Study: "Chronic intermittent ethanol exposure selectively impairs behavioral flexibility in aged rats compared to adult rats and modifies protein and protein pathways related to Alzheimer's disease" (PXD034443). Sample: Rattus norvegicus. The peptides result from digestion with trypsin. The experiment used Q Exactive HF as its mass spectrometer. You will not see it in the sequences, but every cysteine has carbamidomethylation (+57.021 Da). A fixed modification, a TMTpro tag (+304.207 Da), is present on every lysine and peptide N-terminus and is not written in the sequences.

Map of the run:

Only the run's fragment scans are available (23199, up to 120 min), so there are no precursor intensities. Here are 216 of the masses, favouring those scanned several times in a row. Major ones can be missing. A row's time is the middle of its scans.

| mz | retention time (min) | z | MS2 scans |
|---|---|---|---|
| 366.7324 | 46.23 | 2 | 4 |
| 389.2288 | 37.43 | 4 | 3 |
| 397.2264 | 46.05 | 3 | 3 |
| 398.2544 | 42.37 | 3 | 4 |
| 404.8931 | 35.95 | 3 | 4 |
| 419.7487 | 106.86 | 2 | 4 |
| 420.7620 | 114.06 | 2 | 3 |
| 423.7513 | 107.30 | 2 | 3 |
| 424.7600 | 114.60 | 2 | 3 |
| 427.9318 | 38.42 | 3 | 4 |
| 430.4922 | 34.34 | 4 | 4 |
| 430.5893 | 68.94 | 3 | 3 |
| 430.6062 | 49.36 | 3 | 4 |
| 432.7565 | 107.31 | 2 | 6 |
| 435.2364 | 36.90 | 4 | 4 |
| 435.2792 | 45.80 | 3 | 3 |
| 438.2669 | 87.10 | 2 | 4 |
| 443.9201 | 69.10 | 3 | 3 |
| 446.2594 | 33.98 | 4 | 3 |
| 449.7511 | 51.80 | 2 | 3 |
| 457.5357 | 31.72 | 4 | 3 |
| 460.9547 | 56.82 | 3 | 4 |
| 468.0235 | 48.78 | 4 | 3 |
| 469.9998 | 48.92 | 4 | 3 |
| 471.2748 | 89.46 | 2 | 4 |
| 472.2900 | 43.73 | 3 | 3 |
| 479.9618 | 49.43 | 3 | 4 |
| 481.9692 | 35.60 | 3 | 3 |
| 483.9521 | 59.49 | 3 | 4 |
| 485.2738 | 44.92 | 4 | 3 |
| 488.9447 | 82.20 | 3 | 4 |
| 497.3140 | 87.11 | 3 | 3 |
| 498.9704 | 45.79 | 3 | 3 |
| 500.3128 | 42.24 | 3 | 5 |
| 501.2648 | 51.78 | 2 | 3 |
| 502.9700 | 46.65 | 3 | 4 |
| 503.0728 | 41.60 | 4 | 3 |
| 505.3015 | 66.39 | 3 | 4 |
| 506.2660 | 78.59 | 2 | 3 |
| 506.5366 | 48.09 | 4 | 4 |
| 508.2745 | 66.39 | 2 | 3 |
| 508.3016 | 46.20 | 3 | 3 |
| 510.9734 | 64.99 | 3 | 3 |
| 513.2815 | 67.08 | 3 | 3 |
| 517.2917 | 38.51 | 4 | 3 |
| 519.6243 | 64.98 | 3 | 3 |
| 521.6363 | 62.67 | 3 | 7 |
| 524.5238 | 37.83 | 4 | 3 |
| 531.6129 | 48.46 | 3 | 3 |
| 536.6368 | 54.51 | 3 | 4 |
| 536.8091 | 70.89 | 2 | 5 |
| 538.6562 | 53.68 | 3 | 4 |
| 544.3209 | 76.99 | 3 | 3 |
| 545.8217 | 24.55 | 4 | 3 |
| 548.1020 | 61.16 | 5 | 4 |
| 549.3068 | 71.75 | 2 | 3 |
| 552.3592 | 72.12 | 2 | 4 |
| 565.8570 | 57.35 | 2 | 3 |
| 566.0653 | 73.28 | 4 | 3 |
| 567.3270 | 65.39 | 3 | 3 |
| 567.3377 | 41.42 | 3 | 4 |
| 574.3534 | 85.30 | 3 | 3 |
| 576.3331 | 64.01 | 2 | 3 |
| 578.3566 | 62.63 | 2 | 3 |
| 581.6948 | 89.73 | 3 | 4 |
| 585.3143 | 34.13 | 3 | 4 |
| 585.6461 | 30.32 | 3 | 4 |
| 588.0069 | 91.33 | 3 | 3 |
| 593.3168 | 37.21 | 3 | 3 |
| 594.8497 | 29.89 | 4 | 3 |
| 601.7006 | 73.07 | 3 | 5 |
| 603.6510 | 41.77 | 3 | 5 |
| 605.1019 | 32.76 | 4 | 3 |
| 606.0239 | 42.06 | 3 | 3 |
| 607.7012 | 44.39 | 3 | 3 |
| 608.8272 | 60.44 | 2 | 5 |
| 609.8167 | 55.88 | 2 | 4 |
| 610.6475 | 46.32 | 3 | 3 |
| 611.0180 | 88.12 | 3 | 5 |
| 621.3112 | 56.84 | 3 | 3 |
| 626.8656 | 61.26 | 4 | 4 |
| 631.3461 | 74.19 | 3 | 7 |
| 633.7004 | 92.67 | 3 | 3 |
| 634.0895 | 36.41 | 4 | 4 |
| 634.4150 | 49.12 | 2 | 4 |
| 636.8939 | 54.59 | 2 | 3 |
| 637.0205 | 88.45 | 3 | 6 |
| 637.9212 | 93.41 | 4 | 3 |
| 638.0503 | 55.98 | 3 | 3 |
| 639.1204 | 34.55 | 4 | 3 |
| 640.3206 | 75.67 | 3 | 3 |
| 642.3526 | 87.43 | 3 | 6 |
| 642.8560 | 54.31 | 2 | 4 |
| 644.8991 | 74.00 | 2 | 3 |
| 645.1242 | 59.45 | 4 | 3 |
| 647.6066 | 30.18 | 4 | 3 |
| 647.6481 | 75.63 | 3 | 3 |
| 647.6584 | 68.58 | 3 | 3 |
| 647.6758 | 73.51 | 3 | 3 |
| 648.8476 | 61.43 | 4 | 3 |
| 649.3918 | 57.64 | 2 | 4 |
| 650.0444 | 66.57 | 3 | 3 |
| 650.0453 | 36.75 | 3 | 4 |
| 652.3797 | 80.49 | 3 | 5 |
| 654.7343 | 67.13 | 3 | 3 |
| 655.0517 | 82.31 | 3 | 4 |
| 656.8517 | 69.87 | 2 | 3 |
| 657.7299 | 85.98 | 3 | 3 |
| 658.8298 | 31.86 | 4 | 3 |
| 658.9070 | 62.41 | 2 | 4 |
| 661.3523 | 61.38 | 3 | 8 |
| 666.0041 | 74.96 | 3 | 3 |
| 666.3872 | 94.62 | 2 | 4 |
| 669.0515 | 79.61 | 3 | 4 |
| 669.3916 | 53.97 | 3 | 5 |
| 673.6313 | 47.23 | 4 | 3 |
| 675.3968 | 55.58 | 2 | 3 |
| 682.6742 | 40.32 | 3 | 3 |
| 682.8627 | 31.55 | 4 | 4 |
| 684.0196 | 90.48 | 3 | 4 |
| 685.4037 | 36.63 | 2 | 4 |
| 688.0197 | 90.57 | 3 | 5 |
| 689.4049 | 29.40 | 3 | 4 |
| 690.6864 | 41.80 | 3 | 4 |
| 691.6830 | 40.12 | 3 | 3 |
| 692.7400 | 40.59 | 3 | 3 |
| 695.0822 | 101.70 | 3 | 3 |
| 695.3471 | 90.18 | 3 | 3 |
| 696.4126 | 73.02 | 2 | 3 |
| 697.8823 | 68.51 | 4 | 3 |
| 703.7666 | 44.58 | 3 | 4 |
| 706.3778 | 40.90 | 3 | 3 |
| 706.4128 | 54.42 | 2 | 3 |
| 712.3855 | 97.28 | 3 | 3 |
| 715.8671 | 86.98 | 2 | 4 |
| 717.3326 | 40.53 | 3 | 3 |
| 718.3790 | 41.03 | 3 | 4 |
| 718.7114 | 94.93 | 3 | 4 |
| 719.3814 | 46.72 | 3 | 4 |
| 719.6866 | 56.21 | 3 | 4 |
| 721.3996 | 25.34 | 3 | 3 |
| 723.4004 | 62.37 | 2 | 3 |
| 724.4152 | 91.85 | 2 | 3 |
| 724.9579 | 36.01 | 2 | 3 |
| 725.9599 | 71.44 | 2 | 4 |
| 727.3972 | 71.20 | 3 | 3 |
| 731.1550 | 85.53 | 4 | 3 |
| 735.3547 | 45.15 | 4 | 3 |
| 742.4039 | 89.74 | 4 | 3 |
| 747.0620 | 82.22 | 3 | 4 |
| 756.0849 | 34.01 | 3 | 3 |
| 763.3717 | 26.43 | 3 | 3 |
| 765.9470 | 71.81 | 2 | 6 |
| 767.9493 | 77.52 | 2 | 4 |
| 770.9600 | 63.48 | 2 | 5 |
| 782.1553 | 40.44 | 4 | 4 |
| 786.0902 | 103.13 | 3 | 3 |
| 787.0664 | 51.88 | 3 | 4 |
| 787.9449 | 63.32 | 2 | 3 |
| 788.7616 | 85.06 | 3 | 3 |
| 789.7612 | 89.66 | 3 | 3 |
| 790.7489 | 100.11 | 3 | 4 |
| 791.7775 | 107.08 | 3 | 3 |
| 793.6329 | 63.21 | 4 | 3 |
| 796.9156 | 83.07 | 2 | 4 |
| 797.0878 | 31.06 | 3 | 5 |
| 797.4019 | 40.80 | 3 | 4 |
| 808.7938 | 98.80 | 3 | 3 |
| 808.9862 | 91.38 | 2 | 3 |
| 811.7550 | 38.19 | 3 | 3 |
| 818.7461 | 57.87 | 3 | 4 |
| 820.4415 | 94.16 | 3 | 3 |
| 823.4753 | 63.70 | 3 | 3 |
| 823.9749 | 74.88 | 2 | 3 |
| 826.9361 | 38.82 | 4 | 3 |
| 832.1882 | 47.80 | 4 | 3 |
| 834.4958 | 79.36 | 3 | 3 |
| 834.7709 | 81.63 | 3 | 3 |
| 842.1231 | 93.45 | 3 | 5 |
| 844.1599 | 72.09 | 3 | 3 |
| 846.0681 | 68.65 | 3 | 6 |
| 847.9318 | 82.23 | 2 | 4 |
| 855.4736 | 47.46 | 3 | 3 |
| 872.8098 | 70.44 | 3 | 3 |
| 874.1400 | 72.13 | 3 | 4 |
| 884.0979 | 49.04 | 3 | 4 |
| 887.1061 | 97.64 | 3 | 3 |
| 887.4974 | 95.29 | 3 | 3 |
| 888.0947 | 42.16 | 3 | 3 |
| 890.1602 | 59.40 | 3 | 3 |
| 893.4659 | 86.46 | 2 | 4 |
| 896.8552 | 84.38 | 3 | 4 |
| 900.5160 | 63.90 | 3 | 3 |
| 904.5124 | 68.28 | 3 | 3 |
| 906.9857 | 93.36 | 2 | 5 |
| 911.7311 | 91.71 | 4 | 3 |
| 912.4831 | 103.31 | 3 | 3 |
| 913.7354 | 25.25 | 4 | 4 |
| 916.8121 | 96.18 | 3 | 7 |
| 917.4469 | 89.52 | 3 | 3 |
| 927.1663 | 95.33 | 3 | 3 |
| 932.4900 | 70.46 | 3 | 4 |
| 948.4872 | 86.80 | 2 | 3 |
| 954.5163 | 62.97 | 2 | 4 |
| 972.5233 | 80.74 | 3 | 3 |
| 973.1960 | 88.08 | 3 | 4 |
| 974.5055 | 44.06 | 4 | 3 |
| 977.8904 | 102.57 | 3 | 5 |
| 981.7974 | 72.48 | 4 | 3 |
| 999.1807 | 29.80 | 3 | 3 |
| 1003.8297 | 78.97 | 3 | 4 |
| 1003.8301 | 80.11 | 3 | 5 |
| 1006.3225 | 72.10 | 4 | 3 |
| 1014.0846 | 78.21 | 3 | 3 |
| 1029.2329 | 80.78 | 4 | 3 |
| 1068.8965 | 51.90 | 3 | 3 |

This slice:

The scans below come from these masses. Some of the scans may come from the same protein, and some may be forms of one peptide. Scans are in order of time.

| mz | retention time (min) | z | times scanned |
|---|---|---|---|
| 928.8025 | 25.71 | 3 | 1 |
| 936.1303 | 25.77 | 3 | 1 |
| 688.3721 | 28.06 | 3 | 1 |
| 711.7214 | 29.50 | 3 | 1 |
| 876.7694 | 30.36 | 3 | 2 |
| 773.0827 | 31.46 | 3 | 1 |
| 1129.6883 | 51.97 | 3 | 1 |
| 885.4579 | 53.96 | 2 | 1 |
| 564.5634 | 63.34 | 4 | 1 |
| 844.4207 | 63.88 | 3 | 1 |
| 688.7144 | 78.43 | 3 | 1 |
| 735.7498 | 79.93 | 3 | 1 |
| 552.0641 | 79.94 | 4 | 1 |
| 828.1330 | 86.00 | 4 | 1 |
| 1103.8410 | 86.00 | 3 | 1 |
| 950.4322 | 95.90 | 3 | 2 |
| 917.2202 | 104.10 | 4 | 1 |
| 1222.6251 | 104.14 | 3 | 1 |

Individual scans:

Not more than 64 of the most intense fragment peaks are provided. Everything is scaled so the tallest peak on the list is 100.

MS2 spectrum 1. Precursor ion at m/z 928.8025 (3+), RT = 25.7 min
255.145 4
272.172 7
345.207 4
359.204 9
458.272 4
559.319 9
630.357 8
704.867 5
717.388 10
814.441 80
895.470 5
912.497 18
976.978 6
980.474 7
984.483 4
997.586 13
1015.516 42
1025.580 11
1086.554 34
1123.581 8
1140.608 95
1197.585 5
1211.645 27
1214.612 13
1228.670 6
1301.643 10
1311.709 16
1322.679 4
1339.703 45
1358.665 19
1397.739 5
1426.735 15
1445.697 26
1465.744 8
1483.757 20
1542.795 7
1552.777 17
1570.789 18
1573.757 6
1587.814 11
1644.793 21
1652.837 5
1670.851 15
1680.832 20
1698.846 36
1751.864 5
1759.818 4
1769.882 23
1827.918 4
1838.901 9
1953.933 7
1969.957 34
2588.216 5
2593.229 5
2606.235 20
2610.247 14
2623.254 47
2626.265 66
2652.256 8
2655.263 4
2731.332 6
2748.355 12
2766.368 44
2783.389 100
Peak assignments: y2 at 272.172, y3 at 359.204, y4 at 458.272, y5 at 559.319, y6 at 630.357, y7 at 717.388, y8 at 814.441, y10 at 1015.516, y11 at 1086.554, y12 at 1214.612, y13 at 1301.643, y14 at 1358.665, y15 at 1445.697, y16 at 1573.757, y17 at 1644.793, y18 at 1759.818, b5 at 912.497, b6 at 1025.580, b7 at 1140.608, b8 at 1211.645, b9 at 1339.703, b10 at 1426.735, b11 at 1483.757, b12 at 1570.789, b13 at 1698.846, b14 at 1769.882, y2-NH3 at 255.145, y12-NH3 at 1197.585, b5-NH3 at 895.470, b7-NH3 at 1123.581, b9-NH3 at 1322.679, b10-H2O++ at 704.867, b11-H2O at 1465.744, b12-H2O at 1552.777, b13-H2O at 1680.832, b14-H2O at 1751.864, b15-H2O at 1838.901, b16-NH3 at 1953.933, b16-H2O++ at 976.978, a6 at 997.586, a9 at 1311.709, a12 at 1542.795, a13 at 1670.851
Peptide matches:
1. REHANIDAQSGSQASNPSATVSPR (99%)

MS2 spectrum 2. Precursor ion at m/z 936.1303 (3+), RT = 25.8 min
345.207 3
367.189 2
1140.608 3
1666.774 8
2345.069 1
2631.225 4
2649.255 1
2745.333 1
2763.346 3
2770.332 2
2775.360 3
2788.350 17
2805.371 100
Peak assignments: no assignments
Peptide matches: unidentified

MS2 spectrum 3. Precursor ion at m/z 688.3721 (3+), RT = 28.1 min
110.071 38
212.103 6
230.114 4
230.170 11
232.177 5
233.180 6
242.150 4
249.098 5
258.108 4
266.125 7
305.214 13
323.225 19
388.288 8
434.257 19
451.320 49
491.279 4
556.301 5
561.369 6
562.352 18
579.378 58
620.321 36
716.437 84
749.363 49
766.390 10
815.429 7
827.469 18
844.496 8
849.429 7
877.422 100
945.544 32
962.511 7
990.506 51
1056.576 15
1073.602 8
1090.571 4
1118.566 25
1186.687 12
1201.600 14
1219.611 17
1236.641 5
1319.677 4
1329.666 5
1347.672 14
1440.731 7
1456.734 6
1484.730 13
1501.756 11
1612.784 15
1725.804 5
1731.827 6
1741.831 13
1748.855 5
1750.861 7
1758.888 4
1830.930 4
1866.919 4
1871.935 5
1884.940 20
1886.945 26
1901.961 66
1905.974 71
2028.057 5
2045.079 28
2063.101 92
Peak assignments: y1 at 451.320, y2 at 579.378, y3 at 716.437, y4 at 844.496, y5 at 945.544, y6 at 1073.602, y7 at 1186.687, y11++ at 815.429, b1 at 434.257, b2 at 491.279, b3 at 620.321, b4 at 749.363, b5 at 877.422, b6 at 990.506, b7 at 1118.566, b8 at 1219.611, b9 at 1347.672, b10 at 1484.730, b11 at 1612.784, y2-H2O at 561.369, y2-NH3 at 562.352, y4-NH3 at 827.469, y6-NH3 at 1056.576, b8-H2O at 1201.600, b9-H2O at 1329.666, a5 at 849.429, a6 at 962.511, a7 at 1090.571, a9 at 1319.677, a10 at 1456.734, precursor at 2063.101, int. QT-H2O at 212.103, int. QT at 230.114, int. QL at 242.150, int. EQ at 258.108, int. QH at 266.125, imm H at 110.071, tag ion at 305.214
Peptide matches:
1. EGEEQLQTQHQK (99%)

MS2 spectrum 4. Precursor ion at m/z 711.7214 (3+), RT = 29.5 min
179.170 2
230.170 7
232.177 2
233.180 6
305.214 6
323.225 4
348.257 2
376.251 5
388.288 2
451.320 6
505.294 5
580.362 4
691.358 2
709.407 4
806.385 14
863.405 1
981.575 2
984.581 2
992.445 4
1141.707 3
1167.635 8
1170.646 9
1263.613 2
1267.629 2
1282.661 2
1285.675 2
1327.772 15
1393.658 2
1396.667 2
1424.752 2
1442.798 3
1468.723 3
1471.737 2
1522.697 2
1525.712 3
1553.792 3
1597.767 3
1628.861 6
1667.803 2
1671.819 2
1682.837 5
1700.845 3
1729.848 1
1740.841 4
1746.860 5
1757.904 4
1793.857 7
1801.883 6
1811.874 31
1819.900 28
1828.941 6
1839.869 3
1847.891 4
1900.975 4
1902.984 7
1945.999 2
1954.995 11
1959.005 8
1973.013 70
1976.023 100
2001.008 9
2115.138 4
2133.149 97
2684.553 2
Peak assignments: y1 at 451.320, y2 at 580.362, y3 at 709.407, y4 at 1141.707, y6 at 1327.772, y7 at 1442.798, y9 at 1628.861, y10 at 1757.904, b1 at 376.251, b2 at 505.294, b4 at 691.358, b5 at 806.385, b6 at 863.405, b7 at 992.445, b8 at 1424.752, b9 at 1553.792, b10 at 1682.837, a1 at 348.257, precursor at 2133.149, tag ion at 305.214
Peptide matches:
1. AEGEDGEKEEK (99%)

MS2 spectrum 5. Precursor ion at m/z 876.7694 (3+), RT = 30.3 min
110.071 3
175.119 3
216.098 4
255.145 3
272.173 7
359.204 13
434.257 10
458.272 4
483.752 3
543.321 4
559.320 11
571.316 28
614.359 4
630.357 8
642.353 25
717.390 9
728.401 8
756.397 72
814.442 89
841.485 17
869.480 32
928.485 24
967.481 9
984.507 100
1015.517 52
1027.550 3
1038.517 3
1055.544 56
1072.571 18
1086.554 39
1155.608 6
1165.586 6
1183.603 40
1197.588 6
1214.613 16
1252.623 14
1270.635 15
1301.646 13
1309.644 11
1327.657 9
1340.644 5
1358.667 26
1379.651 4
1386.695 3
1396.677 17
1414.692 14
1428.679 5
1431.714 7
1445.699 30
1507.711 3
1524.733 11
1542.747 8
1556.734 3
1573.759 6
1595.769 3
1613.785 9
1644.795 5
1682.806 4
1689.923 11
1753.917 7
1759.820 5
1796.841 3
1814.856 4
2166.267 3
Compared with scan 1, this peptide measures about 156.10 Da lighter. The peaks in common include that scan's y11, y12, y13, y14, y15, y16, y17 and y18. Shifted by that mass: that scan's b5 to 756.397 (b4 here), b6 to 869.480 (b5 here), b7 to 984.507 (b6 here), b8 to 1055.544 (b7 here), b9 to 1183.603 (b8 here).
Peak assignments: y1 at 175.119, y2 at 272.173, y3 at 359.204, y4 at 458.272, y5 at 559.320, y6 at 630.357, y7 at 717.390, y8 at 814.442, y9 at 928.485, y10 at 1015.517, y11 at 1086.554, y12 at 1214.613, y13 at 1301.646, y14 at 1358.667, y15 at 1445.699, y16 at 1573.759, y17 at 1644.795, y18 at 1759.820, b1 at 434.257, b2 at 571.316, b3 at 642.353, b4 at 756.397, b5 at 869.480, b6 at 984.507, b7 at 1055.544, b8 at 1183.603, b9 at 1270.635, b10 at 1327.657, b11 at 1414.692, b12 at 1542.747, b13 at 1613.785, b15 at 1814.856, y2-NH3 at 255.145, y12-NH3 at 1197.588, y14-H2O at 1340.644, y15-NH3 at 1428.679, y16-NH3 at 1556.734, b6-NH3 at 967.481, b6-H2O++ at 483.752, b7-NH3 at 1038.517, b8-H2O at 1165.586, b9-H2O at 1252.623, b10-H2O at 1309.644, b11-H2O at 1396.677, b12-H2O at 1524.733, b13-H2O at 1595.769, b14-H2O at 1682.806, b15-H2O at 1796.841, a2 at 543.321, a3 at 614.359, a4 at 728.401, a5 at 841.485, a7 at 1027.550, a8 at 1155.608, a11 at 1386.695, int. QS at 216.098, imm H at 110.071
Peptide matches:
1. EHANIDAQSGSQASNPSATVSPR (99%)

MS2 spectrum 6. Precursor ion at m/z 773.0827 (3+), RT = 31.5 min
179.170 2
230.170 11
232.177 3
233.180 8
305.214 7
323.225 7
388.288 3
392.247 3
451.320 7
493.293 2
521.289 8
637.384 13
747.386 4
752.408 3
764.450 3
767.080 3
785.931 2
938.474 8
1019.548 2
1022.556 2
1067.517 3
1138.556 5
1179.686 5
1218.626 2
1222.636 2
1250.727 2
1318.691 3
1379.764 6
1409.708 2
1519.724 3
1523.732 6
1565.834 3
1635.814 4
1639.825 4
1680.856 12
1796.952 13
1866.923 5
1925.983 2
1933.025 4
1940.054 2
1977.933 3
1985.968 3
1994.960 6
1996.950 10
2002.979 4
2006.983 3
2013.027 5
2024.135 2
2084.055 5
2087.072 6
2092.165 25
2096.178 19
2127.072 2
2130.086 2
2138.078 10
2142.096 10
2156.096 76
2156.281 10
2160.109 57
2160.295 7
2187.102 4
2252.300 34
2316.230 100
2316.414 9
Peak assignments: y1 at 451.320, y3 at 637.384, y4 at 752.408, y6 at 938.474, y7 at 1067.517, y8 at 1138.556, y9++ at 785.931, y11 at 1796.952, y12 at 1925.983, b1 at 392.247, b2 at 521.289, b4 at 747.386, b5 at 1179.686, b6 at 1250.727, b7 at 1379.764, b9 at 1565.834, b10 at 1680.856, b12 at 1866.923, a2 at 493.293, precursor-H2O+++ at 767.080, tag ion at 305.214
Peptide matches:
1. SEPEKAEGEDGEK (99%)

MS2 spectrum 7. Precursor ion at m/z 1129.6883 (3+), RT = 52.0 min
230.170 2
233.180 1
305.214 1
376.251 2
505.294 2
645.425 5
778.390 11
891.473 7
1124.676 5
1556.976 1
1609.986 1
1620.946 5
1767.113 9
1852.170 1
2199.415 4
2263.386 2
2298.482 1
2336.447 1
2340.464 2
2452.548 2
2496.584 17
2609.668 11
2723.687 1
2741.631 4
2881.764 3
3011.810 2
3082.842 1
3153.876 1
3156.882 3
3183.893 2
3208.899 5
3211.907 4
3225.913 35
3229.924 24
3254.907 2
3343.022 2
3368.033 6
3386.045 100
Peak assignments: y3 at 645.425, y7 at 1124.676, y8 at 1556.976, y10 at 1767.113, y11 at 2199.415, y12 at 2298.482, y14 at 2496.584, y15 at 2609.668, y19 at 3011.810, b1 at 376.251, b2 at 505.294, b5 at 778.390, b6 at 891.473, b10 at 1620.946, b13 at 2263.386, tag ion at 305.214
Peptide matches:
1. AEGTDIPTVKPLKPRPEPPK (99%)

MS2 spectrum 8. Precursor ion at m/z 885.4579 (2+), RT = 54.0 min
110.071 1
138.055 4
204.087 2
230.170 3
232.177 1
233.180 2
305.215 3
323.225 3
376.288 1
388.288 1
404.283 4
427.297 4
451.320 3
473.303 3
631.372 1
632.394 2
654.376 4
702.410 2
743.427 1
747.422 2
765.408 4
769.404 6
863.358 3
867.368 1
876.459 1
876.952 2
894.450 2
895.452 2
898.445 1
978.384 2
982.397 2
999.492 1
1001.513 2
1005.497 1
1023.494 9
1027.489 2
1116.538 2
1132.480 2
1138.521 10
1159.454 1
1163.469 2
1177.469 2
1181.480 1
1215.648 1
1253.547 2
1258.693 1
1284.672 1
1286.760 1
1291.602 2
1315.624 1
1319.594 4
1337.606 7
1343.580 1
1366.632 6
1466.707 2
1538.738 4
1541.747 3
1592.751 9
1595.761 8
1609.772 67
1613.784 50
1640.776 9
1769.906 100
Peak assignments: y1 at 451.320, y3 at 743.427, y4 at 894.450, y5 at 1023.494, y6 at 1138.521, y7 at 1253.547, y8 at 1366.632, b1 at 404.283, b3 at 632.394, b4 at 747.422, b5 at 876.459, b6 at 1027.489, b8 at 1319.594, a1 at 376.288, a6 at 999.492, a8 at 1291.602, precursor-NH3++ at 876.952, precursor at 1769.906, tag ion at 305.215, y4 13C at 895.452
Peptide matches:
1. VIDDEEYEK with a sodium ion in place of a proton (+21.982 Da); the site is not settled (40%)

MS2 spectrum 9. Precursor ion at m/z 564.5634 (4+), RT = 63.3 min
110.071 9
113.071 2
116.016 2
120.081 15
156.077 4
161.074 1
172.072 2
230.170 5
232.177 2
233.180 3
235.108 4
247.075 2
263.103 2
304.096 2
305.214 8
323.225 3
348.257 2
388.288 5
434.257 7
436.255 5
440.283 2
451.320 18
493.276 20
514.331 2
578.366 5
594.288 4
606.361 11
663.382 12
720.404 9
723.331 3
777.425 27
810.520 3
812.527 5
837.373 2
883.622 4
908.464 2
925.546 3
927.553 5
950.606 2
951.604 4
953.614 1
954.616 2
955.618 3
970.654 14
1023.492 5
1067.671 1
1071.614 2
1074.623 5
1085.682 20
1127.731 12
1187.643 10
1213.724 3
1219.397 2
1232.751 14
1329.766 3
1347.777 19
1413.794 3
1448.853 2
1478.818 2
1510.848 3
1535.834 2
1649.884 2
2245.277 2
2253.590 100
Peak assignments: y1 at 451.320, y2 at 883.622, y3 at 970.654, y4 at 1085.682, y5 at 1232.751, y6 at 1347.777, y7 at 1478.818, y8 at 1535.834, y10 at 1649.884, b1 at 436.255, b2 at 493.276, b3 at 606.361, b4 at 663.382, b5 at 720.404, b6 at 777.425, b7 at 908.464, b8 at 1023.492, y4-H2O at 1067.671, y6-H2O at 1329.766, a3 at 578.366, int. GGG at 172.072, int. DF-CO at 235.108, int. MD at 247.075, int. DF at 263.103, int. GMD at 304.096, imm F at 120.081, tag ion at 305.214
Peptide matches:
1. MGLGGGMDFDSKK (99%)

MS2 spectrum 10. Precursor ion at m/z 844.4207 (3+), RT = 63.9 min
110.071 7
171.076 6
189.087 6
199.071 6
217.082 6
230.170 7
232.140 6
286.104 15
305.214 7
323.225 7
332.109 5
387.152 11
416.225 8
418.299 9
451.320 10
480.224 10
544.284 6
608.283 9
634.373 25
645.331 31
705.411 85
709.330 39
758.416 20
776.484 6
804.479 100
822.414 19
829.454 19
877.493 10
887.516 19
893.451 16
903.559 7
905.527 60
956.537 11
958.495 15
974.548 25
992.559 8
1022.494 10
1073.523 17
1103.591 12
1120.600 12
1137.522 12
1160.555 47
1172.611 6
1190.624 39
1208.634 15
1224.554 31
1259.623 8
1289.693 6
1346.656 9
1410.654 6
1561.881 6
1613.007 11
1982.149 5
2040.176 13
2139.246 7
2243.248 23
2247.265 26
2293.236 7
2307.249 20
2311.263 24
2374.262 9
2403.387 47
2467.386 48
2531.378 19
Peak assignments: y2 at 232.140, y4 at 480.224, y5 at 608.283, y6 at 709.330, y7 at 822.414, y8 at 893.451, y9 at 1022.494, y10 at 1137.522, y11 at 1224.554, y13 at 1410.654, b1 at 418.299, b3 at 634.373, b4 at 705.411, b5 at 804.479, b6 at 905.527, b7 at 992.559, b9 at 1208.634, y4-CH4SO at 416.225, y5-CH4SO at 544.284, y6-CH4SO at 645.331, y7-CH4SO at 758.416, y8-CH4SO at 829.454, y9-CH4SO at 958.495, y10-CH4SO at 1073.523, y11-CH4SO at 1160.555, y12-CH4SO at 1259.623, y13-CH4SO at 1346.656, b6-H2O at 887.516, b7-H2O at 974.548, b8-H2O at 1103.591, b9-H2O at 1190.624, b10-H2O at 1289.693, a5 at 776.484, int. TS-H2O at 171.076, int. TS at 189.087, int. SE-H2O at 199.071, int. SE at 217.082, int. SDE at 332.109, tag ion at 305.214
Peptide matches:
1. LSEAVTSESVSDEAITQTM[Oxidation]GR (99%)

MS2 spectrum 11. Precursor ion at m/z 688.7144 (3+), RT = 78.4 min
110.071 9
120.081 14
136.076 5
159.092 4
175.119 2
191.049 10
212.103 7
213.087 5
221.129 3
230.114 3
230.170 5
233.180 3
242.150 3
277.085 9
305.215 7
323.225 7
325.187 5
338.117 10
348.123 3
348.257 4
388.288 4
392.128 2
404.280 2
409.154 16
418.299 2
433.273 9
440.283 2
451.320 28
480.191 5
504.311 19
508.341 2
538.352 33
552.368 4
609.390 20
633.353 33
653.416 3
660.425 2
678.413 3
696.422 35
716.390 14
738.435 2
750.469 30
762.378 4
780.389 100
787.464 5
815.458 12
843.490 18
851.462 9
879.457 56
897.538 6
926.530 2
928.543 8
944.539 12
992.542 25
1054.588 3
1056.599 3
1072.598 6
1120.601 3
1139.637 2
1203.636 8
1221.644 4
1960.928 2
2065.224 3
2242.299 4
Peak assignments: y1 at 451.320, y2 at 538.352, y3 at 609.390, y4 at 696.422, y5 at 843.490, y6 at 944.539, y7 at 1072.598, y10++ at 716.390, b2 at 433.273, b3 at 504.311, b4 at 633.353, b5 at 780.389, b6 at 879.457, b7 at 992.542, b8 at 1120.601, b9 at 1221.644, y4-H2O at 678.413, y6-H2O at 926.530, y7-H2O at 1054.588, b5-H2O at 762.378, b6-CH4SO at 815.458, b7-CH4SO at 928.543, b8-CH4SO at 1056.599, b9-H2O at 1203.636, a6 at 851.462, int. QT-H2O at 212.103, int. QT at 230.114, int. LQ at 242.150, int. EM[Oxidation] at 277.085, int. AEM[Oxidation] at 348.123, imm F at 120.081, tag ion at 305.215
Peptide matches:
1. GAAEM[Oxidation]VLQTFSASK (99%)

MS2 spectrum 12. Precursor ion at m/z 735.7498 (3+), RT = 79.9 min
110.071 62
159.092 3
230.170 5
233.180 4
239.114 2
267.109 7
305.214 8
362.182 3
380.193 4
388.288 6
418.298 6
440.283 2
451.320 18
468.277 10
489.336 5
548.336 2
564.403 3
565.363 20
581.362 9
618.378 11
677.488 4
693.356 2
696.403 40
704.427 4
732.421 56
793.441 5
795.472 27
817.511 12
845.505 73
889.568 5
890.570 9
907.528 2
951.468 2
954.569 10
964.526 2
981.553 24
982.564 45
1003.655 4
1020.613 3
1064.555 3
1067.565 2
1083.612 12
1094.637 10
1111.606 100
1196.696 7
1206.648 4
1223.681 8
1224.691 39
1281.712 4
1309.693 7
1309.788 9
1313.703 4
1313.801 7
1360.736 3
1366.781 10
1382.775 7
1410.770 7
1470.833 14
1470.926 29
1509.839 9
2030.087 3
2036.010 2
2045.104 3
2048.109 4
Peak assignments: y1 at 451.320, y2 at 565.363, y3 at 696.403, y4 at 795.472, y5 at 981.553, y6 at 1094.637, y7 at 1223.681, y8 at 1360.736, b1 at 418.298, b2 at 489.336, b3 at 618.378, b4 at 732.421, b5 at 845.505, b6 at 982.564, b7 at 1111.606, b8 at 1224.691, b9 at 1410.770, b10 at 1509.839, y2-NH3 at 548.336, y5-NH3 at 964.526, y7-NH3 at 1206.648, a4 at 704.427, a5 at 817.511, a6 at 954.569, a7 at 1083.612, a8 at 1196.696, a9 at 1382.775, int. HE-CO at 239.114, int. HE at 267.109, int. IHE-H2O at 362.182, int. IHE at 380.193, imm H at 110.071, imm W at 159.092, tag ion at 305.214
Peptide matches:
1. LAENIHELWVMNK (99%)

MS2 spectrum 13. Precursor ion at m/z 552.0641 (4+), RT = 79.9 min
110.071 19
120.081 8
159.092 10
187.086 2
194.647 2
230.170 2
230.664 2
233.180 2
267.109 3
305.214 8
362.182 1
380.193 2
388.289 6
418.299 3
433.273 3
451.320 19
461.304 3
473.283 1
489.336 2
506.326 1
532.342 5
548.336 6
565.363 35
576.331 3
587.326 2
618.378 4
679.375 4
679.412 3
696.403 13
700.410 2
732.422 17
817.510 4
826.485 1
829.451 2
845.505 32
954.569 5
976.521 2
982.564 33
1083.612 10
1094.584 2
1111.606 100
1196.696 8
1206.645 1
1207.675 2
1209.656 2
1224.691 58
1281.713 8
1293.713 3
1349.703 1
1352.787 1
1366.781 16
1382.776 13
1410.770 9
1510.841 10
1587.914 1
The same neutral mass as scan 12, at another charge and at about the same time. Recurring here: that scan's b5, b6, b7, b8, b9, y1, y2 and y3.
Peak assignments: y1 at 451.320, y2 at 565.363, y3 at 696.403, b1 at 418.299, b2 at 489.336, b3 at 618.378, b4 at 732.422, b5 at 845.505, b6 at 982.564, b7 at 1111.606, b8 at 1224.691, b9 at 1410.770, y2-NH3 at 548.336, y3-NH3 at 679.375, y7-NH3 at 1206.645, b7-NH3 at 1094.584, b8-NH3 at 1207.675, a5 at 817.510, a6 at 954.569, a7 at 1083.612, a8 at 1196.696, a9 at 1382.776, int. HE at 267.109, int. IHE-H2O at 362.182, int. IHE at 380.193, imm H at 110.071, imm W at 159.092, tag ion at 305.214
Peptide matches:
1. LAENIHELWVMNK (99%)

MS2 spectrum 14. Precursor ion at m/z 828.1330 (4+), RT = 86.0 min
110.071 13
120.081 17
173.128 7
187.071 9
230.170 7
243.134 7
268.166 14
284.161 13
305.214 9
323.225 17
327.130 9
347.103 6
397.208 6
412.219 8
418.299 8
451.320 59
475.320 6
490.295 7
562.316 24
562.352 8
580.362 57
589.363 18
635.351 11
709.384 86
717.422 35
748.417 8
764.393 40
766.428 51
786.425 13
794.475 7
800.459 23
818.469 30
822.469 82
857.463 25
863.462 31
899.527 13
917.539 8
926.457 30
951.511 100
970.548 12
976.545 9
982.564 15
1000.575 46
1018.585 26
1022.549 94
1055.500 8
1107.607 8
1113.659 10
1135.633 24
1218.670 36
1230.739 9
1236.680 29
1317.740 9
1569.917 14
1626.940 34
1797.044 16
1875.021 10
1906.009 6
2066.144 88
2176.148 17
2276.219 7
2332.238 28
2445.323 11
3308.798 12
Peak assignments: y1 at 451.320, y2 at 580.362, y4 at 766.428, y5 at 926.457, y6 at 1055.500, b2 at 562.316, b3 at 709.384, b4 at 822.469, b5 at 951.511, b6 at 1022.549, b7 at 1135.633, b8 at 1236.680, y2-H2O at 562.352, y4-H2O at 748.417, b8-H2O at 1218.670, b9-H2O at 1317.740, a4 at 794.475, int. GE at 187.071, int. IE at 243.134, int. ECG at 347.103, imm F at 120.081, tag ion at 305.214
Peptide matches:
1. EQFIEAITVSAGEDDDDDECGEEK (99%)

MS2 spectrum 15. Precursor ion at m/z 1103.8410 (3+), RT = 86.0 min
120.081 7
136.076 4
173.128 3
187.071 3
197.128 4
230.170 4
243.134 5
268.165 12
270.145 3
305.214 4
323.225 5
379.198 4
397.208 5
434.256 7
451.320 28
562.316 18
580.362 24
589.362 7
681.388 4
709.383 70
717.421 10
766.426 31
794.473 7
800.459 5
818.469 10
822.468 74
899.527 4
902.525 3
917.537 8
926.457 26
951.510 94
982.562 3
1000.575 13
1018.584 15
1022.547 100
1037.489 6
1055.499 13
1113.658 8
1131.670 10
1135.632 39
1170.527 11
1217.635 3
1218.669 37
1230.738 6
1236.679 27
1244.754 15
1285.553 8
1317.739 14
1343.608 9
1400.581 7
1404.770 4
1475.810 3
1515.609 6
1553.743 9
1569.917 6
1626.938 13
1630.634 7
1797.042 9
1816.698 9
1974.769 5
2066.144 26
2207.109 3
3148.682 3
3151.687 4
Same neutral mass as scan 14, in a different charge state and at about the same time. The peaks in common include scan 14's b6, b7, b8, y1, y2, y4, y5 and y6.
Peak assignments: y1 at 451.320, y2 at 580.362, y4 at 766.426, y5 at 926.457, y6 at 1055.499, y7 at 1170.527, y8 at 1285.553, y9 at 1400.581, y10 at 1515.609, y11 at 1630.634, y13 at 1816.698, y15 at 1974.769, b1 at 434.256, b2 at 562.316, b3 at 709.383, b4 at 822.468, b5 at 951.510, b6 at 1022.547, b7 at 1135.632, b8 at 1236.679, y6-H2O at 1037.489, b8-H2O at 1218.669, b9-H2O at 1317.739, b10-H2O at 1404.770, b11-H2O at 1475.810, a3 at 681.388, a4 at 794.473, int. GE at 187.071, int. IE at 243.134, imm F at 120.081, tag ion at 305.214
Peptide matches:
1. EQFIEAITVSAGEDDDDDECGEEK (99%)

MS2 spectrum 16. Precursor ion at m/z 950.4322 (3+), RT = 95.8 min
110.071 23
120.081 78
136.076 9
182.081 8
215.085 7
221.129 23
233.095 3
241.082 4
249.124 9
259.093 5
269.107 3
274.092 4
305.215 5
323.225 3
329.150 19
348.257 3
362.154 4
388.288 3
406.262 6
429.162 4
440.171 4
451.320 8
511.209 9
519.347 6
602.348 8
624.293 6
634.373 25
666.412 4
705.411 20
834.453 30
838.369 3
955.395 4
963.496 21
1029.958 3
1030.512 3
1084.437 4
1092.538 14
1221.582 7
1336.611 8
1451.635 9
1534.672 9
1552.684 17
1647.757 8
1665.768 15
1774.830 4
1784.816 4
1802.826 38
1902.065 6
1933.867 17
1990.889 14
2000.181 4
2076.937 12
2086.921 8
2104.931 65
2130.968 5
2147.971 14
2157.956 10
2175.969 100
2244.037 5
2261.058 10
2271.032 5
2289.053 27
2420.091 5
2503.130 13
Peak assignments: y1 at 182.081, y2 at 329.150, b1 at 406.262, b2 at 519.347, b3 at 634.373, b4 at 705.411, b5 at 834.453, b6 at 963.496, b7 at 1092.538, b8 at 1221.582, b9 at 1336.611, b10 at 1451.635, b11 at 1552.684, b12 at 1665.768, b13 at 1802.826, b14 at 1933.867, b15 at 1990.889, b16 at 2104.931, b17 at 2175.969, b18 at 2289.053, b19 at 2420.091, b11-H2O at 1534.672, b12-H2O at 1647.757, b13-H2O at 1784.816, b16-H2O at 2086.921, b17-H2O at 2157.956, b18-H2O at 2271.032, b20-H2O at 2503.130, a13 at 1774.830, a16 at 2076.937, a17 at 2147.971, a18 at 2261.058, int. MT-H2O at 215.085, int. TF-CO at 221.129, int. MT at 233.095, int. EE-H2O at 241.082, int. TF at 249.124, int. EE at 259.093, int. HM at 269.107, int. HMGN at 440.171, imm H at 110.071, imm F at 120.081, imm Y at 136.076, tag ion at 305.215
Peptide matches:
1. TLDAEEEEDDTIHMGNAIMTFY (99%)

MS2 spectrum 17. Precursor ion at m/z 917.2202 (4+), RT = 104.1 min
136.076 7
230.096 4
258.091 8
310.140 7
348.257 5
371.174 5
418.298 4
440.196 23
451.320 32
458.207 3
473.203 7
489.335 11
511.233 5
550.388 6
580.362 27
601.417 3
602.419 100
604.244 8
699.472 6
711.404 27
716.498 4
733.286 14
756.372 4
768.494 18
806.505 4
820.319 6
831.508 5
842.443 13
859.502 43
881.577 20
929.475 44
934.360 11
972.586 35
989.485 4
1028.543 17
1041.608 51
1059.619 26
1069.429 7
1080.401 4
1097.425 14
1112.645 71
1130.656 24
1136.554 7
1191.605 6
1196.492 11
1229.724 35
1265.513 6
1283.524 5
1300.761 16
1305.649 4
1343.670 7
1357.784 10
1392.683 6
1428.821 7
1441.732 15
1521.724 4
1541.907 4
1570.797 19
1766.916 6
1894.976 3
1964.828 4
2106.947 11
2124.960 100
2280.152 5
Peak assignments: y1 at 451.320, y2 at 580.362, y3 at 711.404, y4 at 842.443, y5 at 929.475, y6 at 1028.543, y7 at 1191.605, y8 at 1305.649, y9 at 1392.683, y10 at 1521.724, y15 at 2124.960, b1 at 418.298, b2 at 489.335, b3 at 602.419, b4 at 699.472, b5 at 859.502, b6 at 972.586, b7 at 1059.619, b8 at 1130.656, b9 at 1229.724, b10 at 1300.761, b11 at 1357.784, b12 at 1428.821, b13 at 1541.907, y15-H2O at 2106.947, b7-H2O at 1041.608, b8-H2O at 1112.645, a5 at 831.508, int. PC-CO at 230.096, int. PC at 258.091, int. PPD at 310.140, int. LPC at 371.174, int. PCLS at 458.207, int. PPDY at 473.203, int. PPDYM at 604.244, int. PPDYME at 733.286, imm Y at 136.076
Peptide matches:
1. LALPCLSAVAGALPPDYMESNYVSMMEK (99%)

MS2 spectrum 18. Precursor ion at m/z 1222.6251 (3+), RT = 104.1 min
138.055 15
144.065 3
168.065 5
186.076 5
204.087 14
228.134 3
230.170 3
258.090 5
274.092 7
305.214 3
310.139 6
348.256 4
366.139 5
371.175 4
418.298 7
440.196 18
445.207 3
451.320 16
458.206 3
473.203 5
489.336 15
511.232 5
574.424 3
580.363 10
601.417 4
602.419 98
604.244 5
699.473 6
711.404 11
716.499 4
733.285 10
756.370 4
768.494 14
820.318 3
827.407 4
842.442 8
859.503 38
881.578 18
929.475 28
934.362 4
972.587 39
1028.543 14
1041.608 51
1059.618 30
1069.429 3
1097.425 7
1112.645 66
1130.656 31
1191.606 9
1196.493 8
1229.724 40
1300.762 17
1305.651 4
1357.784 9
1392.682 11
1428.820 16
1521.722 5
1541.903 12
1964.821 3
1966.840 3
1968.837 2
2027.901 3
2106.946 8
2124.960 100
The same neutral mass as scan 17, at another charge and at about the same time. Shared peaks include scan 17's y4, y5, y6, y7, y8, y9, y10 and y15.
Peak assignments: y1 at 451.320, y2 at 580.363, y3 at 711.404, y4 at 842.442, y5 at 929.475, y6 at 1028.543, y7 at 1191.606, y8 at 1305.651, y9 at 1392.682, y10 at 1521.722, y14 at 2027.901, y15 at 2124.960, b1 at 418.298, b2 at 489.336, b3 at 602.419, b4 at 699.473, b5 at 859.503, b6 at 972.587, b7 at 1059.618, b8 at 1130.656, b9 at 1229.724, b10 at 1300.762, b11 at 1357.784, b12 at 1428.820, b13 at 1541.903, y15-H2O at 2106.946, b7-H2O at 1041.608, b8-H2O at 1112.645, a3 at 574.424, int. VAG at 228.134, int. PC at 258.090, int. PPD at 310.139, int. LPC at 371.175, int. PCLS at 458.206, int. PPDY at 473.203, int. PPDYM at 604.244, int. PPDYME at 733.285, tag ion at 305.214
Peptide matches:
1. LALPCLSAVAGALPPDYMESNYVSMMEK (99%)

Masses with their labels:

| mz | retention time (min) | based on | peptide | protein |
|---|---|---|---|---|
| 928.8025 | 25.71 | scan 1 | REHANIDAQSGSQASNPSATVSPR | Sirt2 |
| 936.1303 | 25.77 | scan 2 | unknown | - |
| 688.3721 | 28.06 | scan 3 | EGEEQLQTQHQK | Polr2b |
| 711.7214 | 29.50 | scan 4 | AEGEDGEKEEK | Ryr2 |
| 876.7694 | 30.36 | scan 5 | EHANIDAQSGSQASNPSATVSPR | Sirt2 |
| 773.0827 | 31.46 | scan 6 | SEPEKAEGEDGEK | Ryr2 |
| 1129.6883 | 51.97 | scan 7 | AEGTDIPTVKPLKPRPEPPK | Zc2hc1a |
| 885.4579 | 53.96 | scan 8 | VIDDEEYEK + a sodium ion in place of a proton (+21.982 Da) (site open) (only a guess) | Slc8a1, if the peptide is right |
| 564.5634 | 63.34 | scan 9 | MGLGGGMDFDSKK | Sirt2 |
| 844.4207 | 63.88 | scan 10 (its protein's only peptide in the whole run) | LSEAVTSESVSDEAITQTM[Oxidation]GR | Thnsl2 (rests on one peptide) |
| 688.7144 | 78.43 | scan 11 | GAAEM[Oxidation]VLQTFSASK | Ryr2 |
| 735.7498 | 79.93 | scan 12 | LAENIHELWVMNK | Ryr2 |
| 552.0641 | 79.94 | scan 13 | LAENIHELWVMNK | Ryr2 |
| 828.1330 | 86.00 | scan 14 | EQFIEAITVSAGEDDDDDECGEEK | Slc8a1 |
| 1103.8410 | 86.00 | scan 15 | EQFIEAITVSAGEDDDDDECGEEK | Slc8a1 |
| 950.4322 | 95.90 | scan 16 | TLDAEEEEDDTIHMGNAIMTFY | Ryr2 |
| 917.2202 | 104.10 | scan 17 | LALPCLSAVAGALPPDYMESNYVSMMEK | Ryr2 |
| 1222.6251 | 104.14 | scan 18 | LALPCLSAVAGALPPDYMESNYVSMMEK | Ryr2 |

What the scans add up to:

- Scans 1, 5 and 9: 3 peptides of NAD-dependent protein deacetylase sirtuin-2 (Sirt2, Q5RJQ4). These scans cover residues 264-276 and 309-332 of its 350 residues.
- Scans 4, 6, 11, 12, 13, 16, 17 and 18: 6 peptides of Ryanodine receptor 2 (Ryr2, B0LPN4). These scans cover residues 878-890, 2363-2384, 2656-2683, 3723-3736 and 4424-4439 of its 4955 residues.